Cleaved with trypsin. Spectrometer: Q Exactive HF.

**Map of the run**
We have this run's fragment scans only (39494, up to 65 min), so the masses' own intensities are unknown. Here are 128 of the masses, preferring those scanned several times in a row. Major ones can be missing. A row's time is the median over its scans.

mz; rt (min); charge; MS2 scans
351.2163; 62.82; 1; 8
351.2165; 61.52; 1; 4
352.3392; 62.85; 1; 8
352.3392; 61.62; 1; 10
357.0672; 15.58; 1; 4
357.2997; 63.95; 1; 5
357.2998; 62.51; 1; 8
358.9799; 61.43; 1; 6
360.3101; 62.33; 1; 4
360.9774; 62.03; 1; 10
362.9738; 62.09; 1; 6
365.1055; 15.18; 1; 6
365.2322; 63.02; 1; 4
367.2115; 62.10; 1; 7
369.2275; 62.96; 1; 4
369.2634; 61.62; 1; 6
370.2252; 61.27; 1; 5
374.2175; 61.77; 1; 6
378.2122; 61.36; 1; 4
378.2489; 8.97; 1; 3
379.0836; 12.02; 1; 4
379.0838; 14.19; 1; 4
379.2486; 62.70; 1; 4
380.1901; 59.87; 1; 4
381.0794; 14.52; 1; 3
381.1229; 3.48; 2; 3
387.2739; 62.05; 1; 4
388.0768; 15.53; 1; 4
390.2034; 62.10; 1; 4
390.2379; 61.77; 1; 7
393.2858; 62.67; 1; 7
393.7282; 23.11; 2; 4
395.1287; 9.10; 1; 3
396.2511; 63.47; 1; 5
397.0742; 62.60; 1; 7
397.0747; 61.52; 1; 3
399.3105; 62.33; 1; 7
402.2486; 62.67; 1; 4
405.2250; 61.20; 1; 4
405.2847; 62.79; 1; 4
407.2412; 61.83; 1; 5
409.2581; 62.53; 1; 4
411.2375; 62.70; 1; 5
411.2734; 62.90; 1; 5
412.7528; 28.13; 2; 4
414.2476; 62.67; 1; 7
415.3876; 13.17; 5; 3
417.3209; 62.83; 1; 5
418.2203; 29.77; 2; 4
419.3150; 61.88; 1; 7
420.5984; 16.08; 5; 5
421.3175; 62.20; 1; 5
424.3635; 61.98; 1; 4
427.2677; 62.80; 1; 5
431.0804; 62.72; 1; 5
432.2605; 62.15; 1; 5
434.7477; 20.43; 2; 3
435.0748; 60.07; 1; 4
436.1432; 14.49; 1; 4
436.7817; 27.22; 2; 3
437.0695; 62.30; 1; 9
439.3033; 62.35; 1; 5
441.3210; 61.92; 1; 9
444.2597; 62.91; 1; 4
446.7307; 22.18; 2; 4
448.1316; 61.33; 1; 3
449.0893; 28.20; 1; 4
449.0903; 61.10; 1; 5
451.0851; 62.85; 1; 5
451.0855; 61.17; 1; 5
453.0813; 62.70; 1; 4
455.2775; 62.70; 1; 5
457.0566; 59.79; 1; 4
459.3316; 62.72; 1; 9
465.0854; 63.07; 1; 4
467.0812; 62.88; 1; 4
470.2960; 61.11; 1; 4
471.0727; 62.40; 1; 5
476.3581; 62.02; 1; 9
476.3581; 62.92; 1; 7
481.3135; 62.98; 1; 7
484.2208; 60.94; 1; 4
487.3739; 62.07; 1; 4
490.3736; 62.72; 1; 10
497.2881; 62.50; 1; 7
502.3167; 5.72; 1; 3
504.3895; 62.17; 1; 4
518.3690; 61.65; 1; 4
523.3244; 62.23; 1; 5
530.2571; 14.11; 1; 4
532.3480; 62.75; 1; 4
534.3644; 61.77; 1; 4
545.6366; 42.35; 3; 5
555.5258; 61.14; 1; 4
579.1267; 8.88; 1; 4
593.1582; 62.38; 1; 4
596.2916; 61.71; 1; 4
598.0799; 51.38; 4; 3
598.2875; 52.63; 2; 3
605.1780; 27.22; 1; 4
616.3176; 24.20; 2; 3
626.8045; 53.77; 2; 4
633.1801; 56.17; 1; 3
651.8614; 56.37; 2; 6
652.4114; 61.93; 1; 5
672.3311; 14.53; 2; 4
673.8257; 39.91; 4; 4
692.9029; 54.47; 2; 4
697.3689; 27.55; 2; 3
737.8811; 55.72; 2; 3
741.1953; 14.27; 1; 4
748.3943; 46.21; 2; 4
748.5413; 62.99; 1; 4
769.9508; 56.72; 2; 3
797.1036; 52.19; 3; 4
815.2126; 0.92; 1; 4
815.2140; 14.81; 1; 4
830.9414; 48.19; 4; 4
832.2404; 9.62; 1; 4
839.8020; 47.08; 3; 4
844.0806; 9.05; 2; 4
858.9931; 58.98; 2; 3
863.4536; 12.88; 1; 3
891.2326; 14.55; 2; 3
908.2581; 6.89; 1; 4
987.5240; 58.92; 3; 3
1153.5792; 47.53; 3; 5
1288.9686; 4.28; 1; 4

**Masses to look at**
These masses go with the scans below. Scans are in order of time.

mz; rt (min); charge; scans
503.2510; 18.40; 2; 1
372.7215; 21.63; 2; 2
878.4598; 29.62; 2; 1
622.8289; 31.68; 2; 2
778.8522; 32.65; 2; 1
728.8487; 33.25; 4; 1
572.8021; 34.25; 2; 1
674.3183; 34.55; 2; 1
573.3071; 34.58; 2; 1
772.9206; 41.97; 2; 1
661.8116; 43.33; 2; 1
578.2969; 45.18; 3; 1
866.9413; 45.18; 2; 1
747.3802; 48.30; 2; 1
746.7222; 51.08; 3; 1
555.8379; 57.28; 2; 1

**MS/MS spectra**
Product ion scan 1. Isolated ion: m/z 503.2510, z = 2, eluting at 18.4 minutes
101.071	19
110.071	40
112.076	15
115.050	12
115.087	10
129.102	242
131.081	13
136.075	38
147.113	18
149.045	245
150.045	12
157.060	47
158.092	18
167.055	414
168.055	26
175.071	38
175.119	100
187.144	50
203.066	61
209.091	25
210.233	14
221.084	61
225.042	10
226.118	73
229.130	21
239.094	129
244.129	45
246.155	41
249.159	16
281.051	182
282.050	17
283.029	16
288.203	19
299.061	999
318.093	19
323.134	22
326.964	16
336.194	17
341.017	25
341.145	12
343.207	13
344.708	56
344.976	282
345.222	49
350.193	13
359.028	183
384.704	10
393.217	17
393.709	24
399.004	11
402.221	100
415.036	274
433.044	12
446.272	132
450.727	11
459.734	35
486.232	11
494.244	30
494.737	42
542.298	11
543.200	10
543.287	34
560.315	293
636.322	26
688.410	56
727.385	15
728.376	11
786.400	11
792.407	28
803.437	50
Interpreted peaks: {"y(1)+": 175.119, "y(2)+": 246.155, "y(3)+": 345.222, "y(4)+": 446.272, "y(5)+": 560.315, "y(6)+": 688.410, "y(6)++": 344.708, "y(7)+": 803.437, "y(7)++": 402.221, "y(8)++": 459.734, "b(2)+": 203.066, "b(3)+": 318.093, "y(1)-NH3+": 158.092, "y(2)-NH3+": 229.130, "y(5)-H2O+": 542.298, "y(5)-NH3+": 543.287, "y(6)-NH3++": 336.194, "y(7)-H2O++": 393.217, "y(7)-NH3++": 393.709, "y(8)-H2O++": 450.727, "b(5)-NH3+": 543.200, "a(2)+": 175.071, "precursor-H2O++": 494.244, "precursor-NH3++": 494.737}
Assignment: SDDKNTVAR (prob. 99%)

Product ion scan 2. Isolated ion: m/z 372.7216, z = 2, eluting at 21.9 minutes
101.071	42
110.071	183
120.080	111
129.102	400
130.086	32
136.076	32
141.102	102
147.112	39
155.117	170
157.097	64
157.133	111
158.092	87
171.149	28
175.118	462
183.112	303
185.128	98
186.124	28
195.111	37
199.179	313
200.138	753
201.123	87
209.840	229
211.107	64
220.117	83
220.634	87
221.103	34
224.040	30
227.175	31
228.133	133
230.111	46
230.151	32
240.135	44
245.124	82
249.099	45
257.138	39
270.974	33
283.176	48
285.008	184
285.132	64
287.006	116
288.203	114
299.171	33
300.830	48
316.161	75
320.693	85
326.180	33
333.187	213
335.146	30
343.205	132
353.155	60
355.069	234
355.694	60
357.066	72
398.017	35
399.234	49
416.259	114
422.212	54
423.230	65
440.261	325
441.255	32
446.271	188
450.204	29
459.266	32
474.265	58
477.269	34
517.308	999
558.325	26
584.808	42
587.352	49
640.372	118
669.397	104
Interpreted peaks: {"y(1)+": 175.118, "y(3)+": 333.187, "y(4)+": 446.271, "y(5)+": 517.308, "b(2)+": 228.133, "b(3)+": 299.171, "y(1)-NH3+": 158.092, "y(2)-NH3+": 245.124, "y(3)-NH3+": 316.161, "b(2)-NH3+": 211.107, "a(2)+": 200.138}
Assignment: NIAIASR (prob. 35%) / other (prob. 65%)

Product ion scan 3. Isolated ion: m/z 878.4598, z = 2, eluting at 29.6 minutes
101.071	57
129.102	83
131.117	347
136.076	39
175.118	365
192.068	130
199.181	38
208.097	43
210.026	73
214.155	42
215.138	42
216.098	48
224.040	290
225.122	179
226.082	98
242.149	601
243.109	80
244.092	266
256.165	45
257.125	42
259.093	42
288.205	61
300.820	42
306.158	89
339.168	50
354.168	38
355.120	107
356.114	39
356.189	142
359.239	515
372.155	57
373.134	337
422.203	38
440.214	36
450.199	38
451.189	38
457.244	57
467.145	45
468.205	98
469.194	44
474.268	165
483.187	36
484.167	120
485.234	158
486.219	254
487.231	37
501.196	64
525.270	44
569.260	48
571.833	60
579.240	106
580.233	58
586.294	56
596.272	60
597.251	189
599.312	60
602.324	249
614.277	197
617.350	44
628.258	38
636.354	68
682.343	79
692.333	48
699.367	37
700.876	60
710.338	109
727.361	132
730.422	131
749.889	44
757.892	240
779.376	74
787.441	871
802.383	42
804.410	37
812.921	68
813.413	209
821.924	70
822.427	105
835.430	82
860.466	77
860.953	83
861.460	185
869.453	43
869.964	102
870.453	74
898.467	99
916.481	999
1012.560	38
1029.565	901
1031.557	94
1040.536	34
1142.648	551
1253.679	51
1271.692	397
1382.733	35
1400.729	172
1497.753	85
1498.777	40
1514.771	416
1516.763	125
Interpreted peaks: {"y(1)+": 175.118, "y(2)+": 288.205, "y(3)+": 359.239, "y(4)+": 474.268, "y(5)+": 602.324, "y(6)+": 730.422, "y(7)+": 787.441, "y(8)+": 916.481, "y(9)+": 1029.565, "y(10)+": 1142.648, "y(10)++": 571.833, "y(11)+": 1271.692, "y(11)++": 636.354, "y(12)+": 1400.729, "y(12)++": 700.876, "y(13)+": 1514.771, "y(13)++": 757.892, "y(14)++": 821.924, "b(2)+": 242.149, "b(3)+": 356.189, "b(4)+": 485.234, "b(5)+": 614.277, "b(6)+": 727.361, "y(4)-NH3+": 457.244, "y(8)-H2O+": 898.467, "y(11)-H2O+": 1253.679, "y(12)-H2O+": 1382.733, "y(13)-NH3+": 1497.753, "y(14)-H2O++": 812.921, "y(14)-NH3++": 813.413, "b(2)-NH3+": 225.122, "b(3)-NH3+": 339.168, "b(4)-NH3+": 468.205, "b(5)-H2O+": 596.272, "b(5)-NH3+": 597.251, "b(6)-NH3+": 710.338, "b(7)-H2O+": 822.427, "a(2)+": 214.155, "a(6)+": 699.367, "precursor-H2O++": 869.453, "int(NE-CO)": 216.098, "int(NE-H2O)": 226.082, "int(QN)": 243.109, "int(NE)": 244.092, "int(EE)": 259.093, "int(NEE)": 373.134, "int(NEEL)": 486.219, "int(QNEE)": 501.196, "Q immonium": 101.071}
Assignment: LQNEELIEGKQDALR (prob. 90%)

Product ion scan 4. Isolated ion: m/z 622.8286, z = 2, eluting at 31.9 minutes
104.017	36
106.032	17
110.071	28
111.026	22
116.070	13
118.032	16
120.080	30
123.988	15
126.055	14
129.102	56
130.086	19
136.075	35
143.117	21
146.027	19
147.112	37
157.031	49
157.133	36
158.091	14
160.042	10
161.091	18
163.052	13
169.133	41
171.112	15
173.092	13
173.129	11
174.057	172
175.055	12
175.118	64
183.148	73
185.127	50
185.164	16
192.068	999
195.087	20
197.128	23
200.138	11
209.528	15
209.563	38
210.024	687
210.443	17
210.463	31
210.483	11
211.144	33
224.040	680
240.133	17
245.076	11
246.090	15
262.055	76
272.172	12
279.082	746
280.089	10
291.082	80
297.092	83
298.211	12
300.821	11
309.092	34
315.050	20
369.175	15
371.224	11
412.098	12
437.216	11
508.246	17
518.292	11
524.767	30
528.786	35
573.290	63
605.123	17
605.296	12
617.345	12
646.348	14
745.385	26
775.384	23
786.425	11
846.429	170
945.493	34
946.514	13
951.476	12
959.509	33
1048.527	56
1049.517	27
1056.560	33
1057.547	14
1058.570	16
Interpreted peaks: {"y(1)+": 175.118, "y(4)+": 518.292, "y(5)+": 646.348, "y(6)+": 775.384, "y(7)+": 846.429, "y(8)+": 959.509, "y(9)+": 1056.560, "y(9)++": 528.786, "y(1)-NH3+": 158.091, "a(2)+": 161.091}
Assignment: TSPIAEQLTER (prob. 90%)

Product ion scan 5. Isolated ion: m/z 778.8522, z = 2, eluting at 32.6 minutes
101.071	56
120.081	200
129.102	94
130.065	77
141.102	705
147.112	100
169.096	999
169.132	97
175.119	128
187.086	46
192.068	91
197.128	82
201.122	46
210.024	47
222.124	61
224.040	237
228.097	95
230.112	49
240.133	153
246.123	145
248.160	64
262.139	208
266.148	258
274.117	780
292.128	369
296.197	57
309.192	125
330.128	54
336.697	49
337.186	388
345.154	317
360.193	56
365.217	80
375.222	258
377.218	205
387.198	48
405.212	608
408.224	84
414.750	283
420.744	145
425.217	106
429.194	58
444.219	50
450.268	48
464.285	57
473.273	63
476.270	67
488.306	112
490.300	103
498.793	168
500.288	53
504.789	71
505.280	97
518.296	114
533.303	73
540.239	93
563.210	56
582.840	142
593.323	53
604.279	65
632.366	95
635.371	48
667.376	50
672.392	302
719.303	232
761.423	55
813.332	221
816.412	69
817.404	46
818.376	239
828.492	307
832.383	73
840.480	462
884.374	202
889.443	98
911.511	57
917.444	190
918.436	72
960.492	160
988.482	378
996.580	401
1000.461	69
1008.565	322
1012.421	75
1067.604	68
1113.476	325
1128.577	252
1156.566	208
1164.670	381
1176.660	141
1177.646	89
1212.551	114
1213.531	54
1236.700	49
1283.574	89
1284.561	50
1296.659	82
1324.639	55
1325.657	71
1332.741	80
Interpreted peaks: {"y(1)+": 175.119, "y(3)+": 425.217, "y(4)+": 540.239, "y(7)+": 813.332, "y(8)+": 884.374, "y(9)+": 1012.421, "y(10)+": 1113.476, "y(11)+": 1212.551, "y(12)+": 1283.574, "b(2)+": 274.117, "b(3)+": 345.154, "b(4)+": 444.219, "a(2)+": 246.123, "Q immonium": 101.071}
Assignment: SWAVTQAGTDDSYR (prob. 99%)
Probable co-eluting peptide: FGQDDVVAPAPAPAPAPVVETKR/3 at m/z 778.08, with y(4)+ 533.303, b(5)+ 563.210, y(5)+ 632.366, y(7)+ 828.492, b(8)+ 832.383, y(9)+ 996.580, y(11)+ 1164.670

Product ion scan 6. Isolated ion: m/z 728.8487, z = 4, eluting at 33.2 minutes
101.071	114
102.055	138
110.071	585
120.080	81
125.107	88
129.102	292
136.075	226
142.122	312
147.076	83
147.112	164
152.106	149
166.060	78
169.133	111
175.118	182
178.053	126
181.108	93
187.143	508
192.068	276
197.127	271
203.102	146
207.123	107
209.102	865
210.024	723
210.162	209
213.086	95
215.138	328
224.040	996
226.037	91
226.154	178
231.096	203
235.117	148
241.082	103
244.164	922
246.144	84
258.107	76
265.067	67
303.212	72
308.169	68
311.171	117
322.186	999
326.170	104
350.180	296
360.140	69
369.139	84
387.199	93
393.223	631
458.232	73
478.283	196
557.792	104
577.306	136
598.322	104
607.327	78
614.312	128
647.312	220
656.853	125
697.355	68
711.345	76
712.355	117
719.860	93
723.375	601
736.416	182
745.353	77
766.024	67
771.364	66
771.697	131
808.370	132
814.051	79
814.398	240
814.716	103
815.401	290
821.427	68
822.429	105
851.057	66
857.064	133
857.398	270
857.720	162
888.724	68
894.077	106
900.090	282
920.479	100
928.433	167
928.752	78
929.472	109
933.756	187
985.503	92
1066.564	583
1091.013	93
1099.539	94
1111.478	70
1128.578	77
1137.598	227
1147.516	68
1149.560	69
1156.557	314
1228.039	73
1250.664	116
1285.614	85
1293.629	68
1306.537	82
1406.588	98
Interpreted peaks: {"y(1)+": 147.112, "y(2)+": 244.164, "y(4)+": 478.283, "y(7)+": 815.401, "y(9)+": 985.503, "y(10)+": 1099.539, "y(11)+": 1156.557, "y(12)+": 1293.629, "y(12)++": 647.312, "y(19)++": 1091.013, "y(20)+++": 771.364, "y(21)+++": 814.051, "y(22)+++": 857.064, "y(23)+++": 900.090, "y(24)+++": 933.756, "b(2)+": 215.138, "y(1)-H2O+": 129.102, "y(2)-H2O+": 226.154, "y(6)-NH3+": 711.345, "y(20)-H2O++": 1147.516, "b(2)-H2O+": 197.127, "b(3)-H2O+": 326.170, "a(2)+": 187.143, "int(TEE)": 360.140, "Q immonium": 101.071, "E immonium": 102.055, "H immonium": 110.071, "F immonium": 120.080, "Y immonium": 136.075, "y(20)+++ isotope": 771.697, "y(22)+++ isotope": 857.398}
Assignment: LTEEQMNNFRQEVHGNGLSSYPHPK (prob. 99%)

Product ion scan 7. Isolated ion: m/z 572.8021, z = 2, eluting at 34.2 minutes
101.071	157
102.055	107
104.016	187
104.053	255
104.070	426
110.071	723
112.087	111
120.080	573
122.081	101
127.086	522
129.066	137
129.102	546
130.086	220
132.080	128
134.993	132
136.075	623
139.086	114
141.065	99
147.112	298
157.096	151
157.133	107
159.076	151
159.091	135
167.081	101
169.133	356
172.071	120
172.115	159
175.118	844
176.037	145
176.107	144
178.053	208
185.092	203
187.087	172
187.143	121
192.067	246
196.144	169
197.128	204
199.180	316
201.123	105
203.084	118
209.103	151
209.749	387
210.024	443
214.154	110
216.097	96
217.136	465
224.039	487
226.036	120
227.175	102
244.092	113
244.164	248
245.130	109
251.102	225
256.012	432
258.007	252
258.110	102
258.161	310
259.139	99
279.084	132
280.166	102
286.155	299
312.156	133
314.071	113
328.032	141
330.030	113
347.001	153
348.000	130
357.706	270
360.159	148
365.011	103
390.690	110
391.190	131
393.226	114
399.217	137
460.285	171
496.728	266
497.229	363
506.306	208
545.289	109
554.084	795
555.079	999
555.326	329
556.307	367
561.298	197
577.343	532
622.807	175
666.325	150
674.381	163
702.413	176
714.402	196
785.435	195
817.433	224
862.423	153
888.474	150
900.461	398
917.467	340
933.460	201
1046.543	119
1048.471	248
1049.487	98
Interpreted peaks: {"y(1)+": 175.118, "y(4)+": 506.306, "y(5)+": 577.343, "y(6)+": 714.402, "y(6)++": 357.706, "y(7)+": 785.435, "y(7)++": 393.226, "y(8)+": 900.461, "b(2)+": 245.130, "b(3)+": 360.159, "a(2)+": 217.136, "M immonium": 104.053, "H immonium": 110.071, "R-NH3 immonium": 112.087, "F immonium": 120.080}
Assignment: MLDAHAAFLR (prob. 99%)

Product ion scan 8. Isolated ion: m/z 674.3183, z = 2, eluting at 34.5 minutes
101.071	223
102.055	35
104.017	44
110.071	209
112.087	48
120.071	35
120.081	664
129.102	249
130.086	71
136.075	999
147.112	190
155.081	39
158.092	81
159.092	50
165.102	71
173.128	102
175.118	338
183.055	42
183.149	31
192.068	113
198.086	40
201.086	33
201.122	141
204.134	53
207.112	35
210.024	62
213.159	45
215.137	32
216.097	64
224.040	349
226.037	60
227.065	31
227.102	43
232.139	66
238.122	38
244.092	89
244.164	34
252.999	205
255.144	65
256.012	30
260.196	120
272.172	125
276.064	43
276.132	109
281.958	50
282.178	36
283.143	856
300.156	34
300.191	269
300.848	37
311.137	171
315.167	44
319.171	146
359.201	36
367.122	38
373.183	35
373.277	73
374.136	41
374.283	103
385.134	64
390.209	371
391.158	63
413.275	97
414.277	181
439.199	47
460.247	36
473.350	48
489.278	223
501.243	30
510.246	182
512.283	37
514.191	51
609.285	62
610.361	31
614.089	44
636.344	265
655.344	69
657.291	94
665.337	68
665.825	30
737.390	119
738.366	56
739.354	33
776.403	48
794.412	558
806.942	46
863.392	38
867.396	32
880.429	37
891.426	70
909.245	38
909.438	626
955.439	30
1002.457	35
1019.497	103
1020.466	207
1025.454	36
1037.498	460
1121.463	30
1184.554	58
Interpreted peaks: {"y(1)+": 175.118, "y(2)+": 232.139, "y(3)+": 319.171, "y(4)+": 390.209, "y(5)+": 489.278, "y(6)+": 636.344, "y(7)+": 737.390, "y(8)+": 794.412, "y(9)+": 909.438, "y(10)+": 1037.498, "y(11)+": 1184.554, "b(2)+": 311.137, "b(3)+": 439.199, "y(1)-NH3+": 158.092, "y(4)-NH3+": 373.183, "y(8)-H2O+": 776.403, "y(9)-H2O+": 891.426, "y(10)-H2O+": 1019.497, "y(10)-NH3+": 1020.466, "y(10)-H2O++": 510.246, "a(2)+": 283.143, "int(ASG-H2O)": 198.086, "int(ASG)": 216.097, "int(QD)": 244.092, "int(FQ)": 276.132, "int(VASG)": 315.167, "int(FQD)": 391.158, "Q immonium": 101.071, "R-NH3 immonium": 112.087, "F immonium": 120.081, "Y immonium": 136.075}
Assignment: YFQDGTFVASGR (prob. 99%)

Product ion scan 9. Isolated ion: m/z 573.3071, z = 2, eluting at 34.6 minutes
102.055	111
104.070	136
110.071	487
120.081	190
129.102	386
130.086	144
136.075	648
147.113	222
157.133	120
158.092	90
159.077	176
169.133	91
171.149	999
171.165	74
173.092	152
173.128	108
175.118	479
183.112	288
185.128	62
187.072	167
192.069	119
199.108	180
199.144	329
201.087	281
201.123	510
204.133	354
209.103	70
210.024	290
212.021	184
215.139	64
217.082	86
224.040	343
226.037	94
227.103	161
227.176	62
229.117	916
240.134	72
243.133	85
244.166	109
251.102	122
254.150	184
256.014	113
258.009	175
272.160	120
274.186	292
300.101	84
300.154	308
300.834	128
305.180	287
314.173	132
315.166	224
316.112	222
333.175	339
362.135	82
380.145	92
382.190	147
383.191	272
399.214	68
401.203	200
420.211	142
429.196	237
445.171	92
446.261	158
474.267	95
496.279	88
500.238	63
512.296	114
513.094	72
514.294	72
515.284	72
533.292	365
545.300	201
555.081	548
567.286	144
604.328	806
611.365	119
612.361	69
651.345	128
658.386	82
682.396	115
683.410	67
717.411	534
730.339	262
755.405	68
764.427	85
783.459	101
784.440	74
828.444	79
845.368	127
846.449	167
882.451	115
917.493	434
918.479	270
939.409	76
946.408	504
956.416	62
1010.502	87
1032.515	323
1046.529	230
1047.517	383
Interpreted peaks: {"y(1)+": 147.113, "y(2)+": 204.133, "y(3)+": 333.175, "y(4)+": 446.261, "y(5)+": 533.292, "y(6)+": 604.328, "y(7)+": 717.411, "y(8)+": 846.449, "y(9)+": 917.493, "y(10)+": 1032.515, "b(2)+": 229.117, "b(3)+": 300.154, "b(4)+": 429.196, "y(1)-H2O+": 129.102, "y(1)-NH3+": 130.086, "y(3)-H2O+": 315.166, "y(5)-H2O+": 515.284, "y(8)-H2O+": 828.444, "a(2)+": 201.123, "a(3)+": 272.160, "a(4)+": 401.203, "int(DAE)": 316.112, "E immonium": 102.055}
Assignment: LDAEIASIEGK (prob. 99%)
Probable co-eluting peptide: VVTDYFDSAK/2 at m/z 572.78, with b(2)+ 199.144, y(3)+ 305.180, y(4)+ 420.211, y(6)+ 730.339, y(7)+ 845.368, y(8)+ 946.408

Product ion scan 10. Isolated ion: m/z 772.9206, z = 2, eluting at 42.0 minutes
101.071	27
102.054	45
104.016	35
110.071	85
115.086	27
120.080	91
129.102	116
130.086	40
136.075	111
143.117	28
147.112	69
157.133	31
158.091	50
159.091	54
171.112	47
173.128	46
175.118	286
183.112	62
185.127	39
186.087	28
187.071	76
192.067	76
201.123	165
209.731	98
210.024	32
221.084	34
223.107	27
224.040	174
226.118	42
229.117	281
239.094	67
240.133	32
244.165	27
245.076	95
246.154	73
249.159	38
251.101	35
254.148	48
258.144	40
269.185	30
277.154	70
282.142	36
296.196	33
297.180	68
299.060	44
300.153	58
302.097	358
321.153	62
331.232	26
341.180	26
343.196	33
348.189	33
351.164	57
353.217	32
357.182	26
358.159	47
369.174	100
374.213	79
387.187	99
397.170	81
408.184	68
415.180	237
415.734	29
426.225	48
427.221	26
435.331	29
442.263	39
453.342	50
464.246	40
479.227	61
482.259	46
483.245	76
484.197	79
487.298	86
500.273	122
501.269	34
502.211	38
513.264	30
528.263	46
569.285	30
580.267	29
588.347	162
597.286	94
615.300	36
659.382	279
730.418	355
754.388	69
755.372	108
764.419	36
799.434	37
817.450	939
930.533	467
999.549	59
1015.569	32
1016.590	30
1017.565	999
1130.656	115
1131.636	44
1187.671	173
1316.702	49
Interpreted peaks: {"y(1)+": 175.118, "y(2)+": 246.154, "y(3)+": 374.213, "y(4)+": 487.298, "y(5)+": 588.347, "y(6)+": 659.382, "y(7)+": 730.418, "y(8)+": 817.450, "y(9)+": 930.533, "y(10)+": 1017.565, "y(11)+": 1130.656, "y(12)+": 1187.671, "y(13)+": 1316.702, "b(2)+": 229.117, "b(3)+": 358.159, "b(4)+": 415.180, "b(5)+": 528.263, "b(6)+": 615.300, "y(1)-NH3+": 158.091, "y(8)-H2O+": 799.434, "y(10)-H2O+": 999.549, "b(4)-H2O+": 397.170, "b(6)-H2O+": 597.286, "a(2)+": 201.123, "a(4)+": 387.187, "a(5)+": 500.273, "int(GL-CO)": 143.117, "int(GL)": 171.112, "int(EG)": 187.071, "int(GLS-H2O)": 240.133, "int(DE)": 245.076, "int(GLS)": 258.144, "int(EGL-H2O)": 282.142, "int(EGL)": 300.153, "int(DEG)": 302.097, "int(TLQ)": 343.196, "Q immonium": 101.071, "E immonium": 102.054}
Assignment: LDEGLSLSAATLQAR (prob. 99%)

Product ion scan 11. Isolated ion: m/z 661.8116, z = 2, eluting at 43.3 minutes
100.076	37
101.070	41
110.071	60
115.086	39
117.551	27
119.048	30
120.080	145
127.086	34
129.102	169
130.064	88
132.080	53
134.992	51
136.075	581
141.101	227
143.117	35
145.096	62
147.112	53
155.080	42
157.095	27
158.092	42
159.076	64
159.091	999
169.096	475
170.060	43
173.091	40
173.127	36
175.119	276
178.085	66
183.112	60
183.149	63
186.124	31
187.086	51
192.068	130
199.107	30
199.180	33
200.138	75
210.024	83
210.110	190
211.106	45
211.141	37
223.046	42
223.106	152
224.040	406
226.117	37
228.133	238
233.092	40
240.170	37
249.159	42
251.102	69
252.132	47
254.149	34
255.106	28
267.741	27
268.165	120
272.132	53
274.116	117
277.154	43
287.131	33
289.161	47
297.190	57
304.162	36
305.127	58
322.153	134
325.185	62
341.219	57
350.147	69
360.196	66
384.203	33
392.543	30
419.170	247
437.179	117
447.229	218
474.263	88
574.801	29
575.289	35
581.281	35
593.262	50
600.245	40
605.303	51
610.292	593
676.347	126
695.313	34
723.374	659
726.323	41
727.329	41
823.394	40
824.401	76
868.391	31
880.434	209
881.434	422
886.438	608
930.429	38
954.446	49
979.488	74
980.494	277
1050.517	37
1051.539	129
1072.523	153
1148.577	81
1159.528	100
Interpreted peaks: {"y(1)+": 175.119, "y(2)+": 289.161, "y(3)+": 360.196, "y(4)+": 447.229, "y(5)+": 610.292, "y(6)+": 723.374, "y(7)+": 886.438, "y(8)+": 1072.523, "b(2)+": 251.102, "b(3)+": 437.179, "b(4)+": 600.245, "y(1)-NH3+": 158.092, "y(2)-NH3+": 272.132, "y(5)-NH3+": 593.262, "b(2)-H2O+": 233.092, "b(3)-H2O+": 419.170, "b(5)-H2O+": 695.313, "a(2)+": 223.106, "int(SA)": 159.076, "int(YL-CO)": 249.159, "int(SW)": 274.116, "int(YL)": 277.154, "int(WY-CO)": 322.153, "int(WY)": 350.147, "Y immonium": 136.075, "W immonium": 159.091}
Assignment: YSWYLYSANR (prob. 99%)

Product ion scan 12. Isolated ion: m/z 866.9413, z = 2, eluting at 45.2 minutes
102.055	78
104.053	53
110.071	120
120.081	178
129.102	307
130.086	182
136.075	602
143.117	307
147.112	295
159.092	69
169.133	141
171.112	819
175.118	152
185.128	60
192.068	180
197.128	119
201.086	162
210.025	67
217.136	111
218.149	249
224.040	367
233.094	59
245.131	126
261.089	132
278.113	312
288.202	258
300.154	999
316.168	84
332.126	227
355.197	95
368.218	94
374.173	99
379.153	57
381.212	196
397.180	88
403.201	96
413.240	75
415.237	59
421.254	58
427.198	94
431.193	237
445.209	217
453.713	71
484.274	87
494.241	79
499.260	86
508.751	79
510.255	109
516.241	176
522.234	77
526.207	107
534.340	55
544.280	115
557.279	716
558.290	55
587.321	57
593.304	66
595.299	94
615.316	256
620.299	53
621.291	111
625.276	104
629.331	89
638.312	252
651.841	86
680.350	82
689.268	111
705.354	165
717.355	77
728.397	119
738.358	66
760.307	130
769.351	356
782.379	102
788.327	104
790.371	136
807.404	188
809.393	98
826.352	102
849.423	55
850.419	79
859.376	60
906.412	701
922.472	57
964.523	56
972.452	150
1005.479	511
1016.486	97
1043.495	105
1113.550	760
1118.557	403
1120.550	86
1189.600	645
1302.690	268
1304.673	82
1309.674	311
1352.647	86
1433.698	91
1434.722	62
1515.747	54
Interpreted peaks: {"y(1)+": 147.112, "y(2)+": 218.149, "y(3)+": 381.212, "y(4)+": 510.255, "y(5)+": 638.312, "y(6)+": 769.351, "y(7)+": 906.412, "y(7)++": 453.713, "y(8)+": 1005.479, "y(9)+": 1118.557, "y(10)+": 1189.600, "y(10)++": 595.299, "y(11)+": 1302.690, "y(11)++": 651.841, "b(2)+": 171.112, "b(3)+": 300.154, "b(4)+": 431.193, "b(5)+": 544.280, "b(6)+": 615.316, "b(7)+": 728.397, "b(9)+": 964.523, "y(1)-H2O+": 129.102, "y(1)-NH3+": 130.086, "y(5)-H2O+": 620.299, "y(5)-NH3+": 621.291, "y(8)-H2O++": 494.241, "a(2)+": 143.117, "a(4)+": 403.201, "a(6)+": 587.321, "int(LA)": 185.128, "int(AE)": 201.086, "int(ML-CO)": 217.136, "int(EM-CO)": 233.094, "int(ML)": 245.131, "int(EM)": 261.089, "int(MLA)": 316.168, "int(AEM)": 332.126, "int(EML)": 374.173, "int(ALVH)": 421.254, "int(AEML)": 445.209, "int(HMQE)": 526.207, "E immonium": 102.055, "M immonium": 104.053, "H immonium": 110.071, "Y immonium": 136.075}
Assignment: VAEMLALVHMQEYAK (prob. 99%)

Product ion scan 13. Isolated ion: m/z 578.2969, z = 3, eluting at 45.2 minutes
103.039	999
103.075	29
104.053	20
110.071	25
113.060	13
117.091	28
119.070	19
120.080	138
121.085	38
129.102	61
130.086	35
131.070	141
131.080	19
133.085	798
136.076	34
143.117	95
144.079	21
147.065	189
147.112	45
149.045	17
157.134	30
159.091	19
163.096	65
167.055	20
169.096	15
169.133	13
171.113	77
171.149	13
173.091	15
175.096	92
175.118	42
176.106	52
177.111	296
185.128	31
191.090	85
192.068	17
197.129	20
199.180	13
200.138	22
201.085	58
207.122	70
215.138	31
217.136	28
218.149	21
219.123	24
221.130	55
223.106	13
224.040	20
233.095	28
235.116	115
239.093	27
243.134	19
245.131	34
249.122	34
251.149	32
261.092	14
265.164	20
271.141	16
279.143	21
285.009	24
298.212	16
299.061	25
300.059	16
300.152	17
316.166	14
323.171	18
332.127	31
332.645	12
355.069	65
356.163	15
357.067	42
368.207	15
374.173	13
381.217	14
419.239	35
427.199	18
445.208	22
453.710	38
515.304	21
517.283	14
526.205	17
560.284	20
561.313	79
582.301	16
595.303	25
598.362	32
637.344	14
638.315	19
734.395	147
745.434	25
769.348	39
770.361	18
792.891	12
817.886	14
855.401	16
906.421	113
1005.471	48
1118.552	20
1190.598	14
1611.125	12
Same neutral mass as scan 12, at another charge and at about the same time. Shared peaks include that scan's y(3)+, y(5)+, y(6)+, y(7)+, y(7)++, y(8)+, y(9)+ and y(10)++.
Interpreted peaks: {"y(1)+": 147.112, "y(2)+": 218.149, "y(3)+": 381.217, "y(5)+": 638.315, "y(6)+": 769.348, "y(7)+": 906.421, "y(7)++": 453.710, "y(8)+": 1005.471, "y(9)+": 1118.552, "y(10)++": 595.303, "b(2)+": 171.113, "b(3)+": 300.152, "y(1)-H2O+": 129.102, "y(1)-NH3+": 130.086, "y(2)-H2O+": 200.138, "a(2)+": 143.117, "M immonium": 104.053, "H immonium": 110.071, "Y immonium": 136.076}
Assignment: VAEMLALVHMQEYAK (prob. 90%)

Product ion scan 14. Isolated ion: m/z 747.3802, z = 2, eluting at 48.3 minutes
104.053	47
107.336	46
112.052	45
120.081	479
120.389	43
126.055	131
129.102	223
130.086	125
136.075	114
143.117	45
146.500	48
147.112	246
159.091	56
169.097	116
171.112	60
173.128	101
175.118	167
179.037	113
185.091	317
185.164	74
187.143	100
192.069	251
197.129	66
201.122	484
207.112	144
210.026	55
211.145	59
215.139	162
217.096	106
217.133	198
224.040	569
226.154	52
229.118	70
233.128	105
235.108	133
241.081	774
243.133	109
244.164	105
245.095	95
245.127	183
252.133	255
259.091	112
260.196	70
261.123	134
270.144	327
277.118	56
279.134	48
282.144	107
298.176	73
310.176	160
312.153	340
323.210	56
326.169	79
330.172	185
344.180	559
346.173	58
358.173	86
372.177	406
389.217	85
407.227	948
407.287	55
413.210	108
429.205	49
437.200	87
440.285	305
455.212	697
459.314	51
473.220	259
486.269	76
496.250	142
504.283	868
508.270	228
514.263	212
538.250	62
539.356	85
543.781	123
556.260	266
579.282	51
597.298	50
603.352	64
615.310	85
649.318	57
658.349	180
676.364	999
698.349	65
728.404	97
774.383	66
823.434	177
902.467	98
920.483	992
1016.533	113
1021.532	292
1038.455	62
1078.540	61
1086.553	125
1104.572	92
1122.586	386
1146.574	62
Interpreted peaks: {"y(1)+": 147.112, "y(2)+": 310.176, "y(3)+": 407.227, "y(4)+": 508.270, "y(6)+": 676.364, "y(7)+": 823.434, "y(8)+": 920.483, "y(9)+": 1021.532, "y(10)+": 1122.586, "b(2)+": 259.091, "b(3)+": 372.177, "b(4)+": 473.220, "y(1)-H2O+": 129.102, "y(1)-NH3+": 130.086, "y(3)-H2O+": 389.217, "y(6)-H2O+": 658.349, "y(6)-NH3++": 330.172, "y(8)-H2O+": 902.467, "y(10)-H2O+": 1104.572, "b(2)-H2O+": 241.081, "b(4)-H2O+": 455.212, "b(5)-H2O+": 556.260, "a(3)+": 344.180, "int(PA)": 169.097, "int(IT-CO)": 187.143, "int(IT-H2O)": 197.129, "int(DI-CO)": 201.122, "int(IT)": 215.139, "int(PF-CO)": 217.133, "int(DI)": 229.118, "int(PY-CO)": 233.128, "int(PF)": 245.127, "int(PAT-H2O)": 252.133, "int(PY)": 261.123, "int(PAT)": 270.144, "int(TPF)": 346.173, "int(PFPAT)": 514.263, "F immonium": 120.081, "Y immonium": 136.075}
Assignment: (ac)-TDITTPFPATPYK (prob. 99%)

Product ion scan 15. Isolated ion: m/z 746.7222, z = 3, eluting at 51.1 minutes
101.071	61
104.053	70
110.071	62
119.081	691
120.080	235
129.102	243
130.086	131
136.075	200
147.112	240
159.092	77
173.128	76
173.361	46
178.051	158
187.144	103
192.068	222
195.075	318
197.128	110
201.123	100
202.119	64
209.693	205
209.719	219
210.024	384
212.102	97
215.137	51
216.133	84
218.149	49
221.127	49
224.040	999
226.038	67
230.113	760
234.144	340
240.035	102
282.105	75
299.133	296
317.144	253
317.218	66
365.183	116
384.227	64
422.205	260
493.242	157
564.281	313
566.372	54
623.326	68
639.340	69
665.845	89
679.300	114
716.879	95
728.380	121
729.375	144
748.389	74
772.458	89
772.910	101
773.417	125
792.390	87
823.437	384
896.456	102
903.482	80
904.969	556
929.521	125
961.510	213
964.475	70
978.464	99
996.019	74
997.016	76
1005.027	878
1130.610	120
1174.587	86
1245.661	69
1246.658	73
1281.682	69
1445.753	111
Interpreted peaks: {"y(1)+": 147.112, "y(2)+": 234.144, "y(3)+": 365.183, "y(4)+": 422.205, "y(5)+": 493.242, "y(6)+": 564.281, "y(7)+": 679.300, "y(8)+": 792.390, "y(9)+": 978.464, "y(11)+": 1174.587, "y(12)++": 665.845, "y(14)++": 772.910, "y(15)++": 823.437, "y(16)++": 904.969, "y(17)++": 961.510, "y(18)++": 1005.027, "b(2)+": 230.113, "b(3)+": 317.144, "y(1)-H2O+": 129.102, "y(1)-NH3+": 130.086, "y(2)-H2O+": 216.133, "y(16)-NH3++": 896.456, "y(18)-H2O++": 996.019, "b(2)-H2O+": 212.102, "b(3)-H2O+": 299.133, "a(2)+": 202.119, "int(SL-CO)": 173.128, "int(TL-CO)": 187.144, "int(PV)": 197.128, "int(SL)": 201.123, "int(TL)": 215.137, "Q immonium": 101.071, "M immonium": 104.053, "Y immonium": 136.075, "W immonium": 159.092, "y(14)++ isotope": 773.417}
Assignment: TQSLYTLTRPVWLDAAGMSK (prob. 99%)

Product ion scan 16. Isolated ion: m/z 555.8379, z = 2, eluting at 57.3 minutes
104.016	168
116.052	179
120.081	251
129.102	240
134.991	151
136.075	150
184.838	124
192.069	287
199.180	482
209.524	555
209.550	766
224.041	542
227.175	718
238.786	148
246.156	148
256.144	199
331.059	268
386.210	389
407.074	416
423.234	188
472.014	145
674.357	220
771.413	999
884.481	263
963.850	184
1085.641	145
Interpreted peaks: {"y(2)+": 246.156, "y(5)+": 674.357, "y(6)+": 771.413, "y(6)++": 386.210, "b(2)+": 227.175, "a(2)+": 199.180}
Assignment: LLLPWLEAR (prob. 85%) / other (prob. 15%)

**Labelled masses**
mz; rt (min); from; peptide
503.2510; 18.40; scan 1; SDDKNTVAR
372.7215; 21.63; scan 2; NIAIASR (only a guess)
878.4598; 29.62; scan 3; LQNEELIEGKQDALR
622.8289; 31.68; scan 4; TSPIAEQLTER
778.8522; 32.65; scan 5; SWAVTQAGTDDSYR
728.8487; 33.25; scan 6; LTEEQMNNFRQEVHGNGLSSYPHPK
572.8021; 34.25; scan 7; MLDAHAAFLR
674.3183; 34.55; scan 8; YFQDGTFVASGR
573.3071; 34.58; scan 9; LDAEIASIEGK
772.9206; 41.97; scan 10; LDEGLSLSAATLQAR
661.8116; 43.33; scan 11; YSWYLYSANR
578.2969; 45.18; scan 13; VAEMLALVHMQEYAK
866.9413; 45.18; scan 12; VAEMLALVHMQEYAK
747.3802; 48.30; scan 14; (ac)-TDITTPFPATPYK
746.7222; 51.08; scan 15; TQSLYTLTRPVWLDAAGMSK
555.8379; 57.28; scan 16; LLLPWLEAR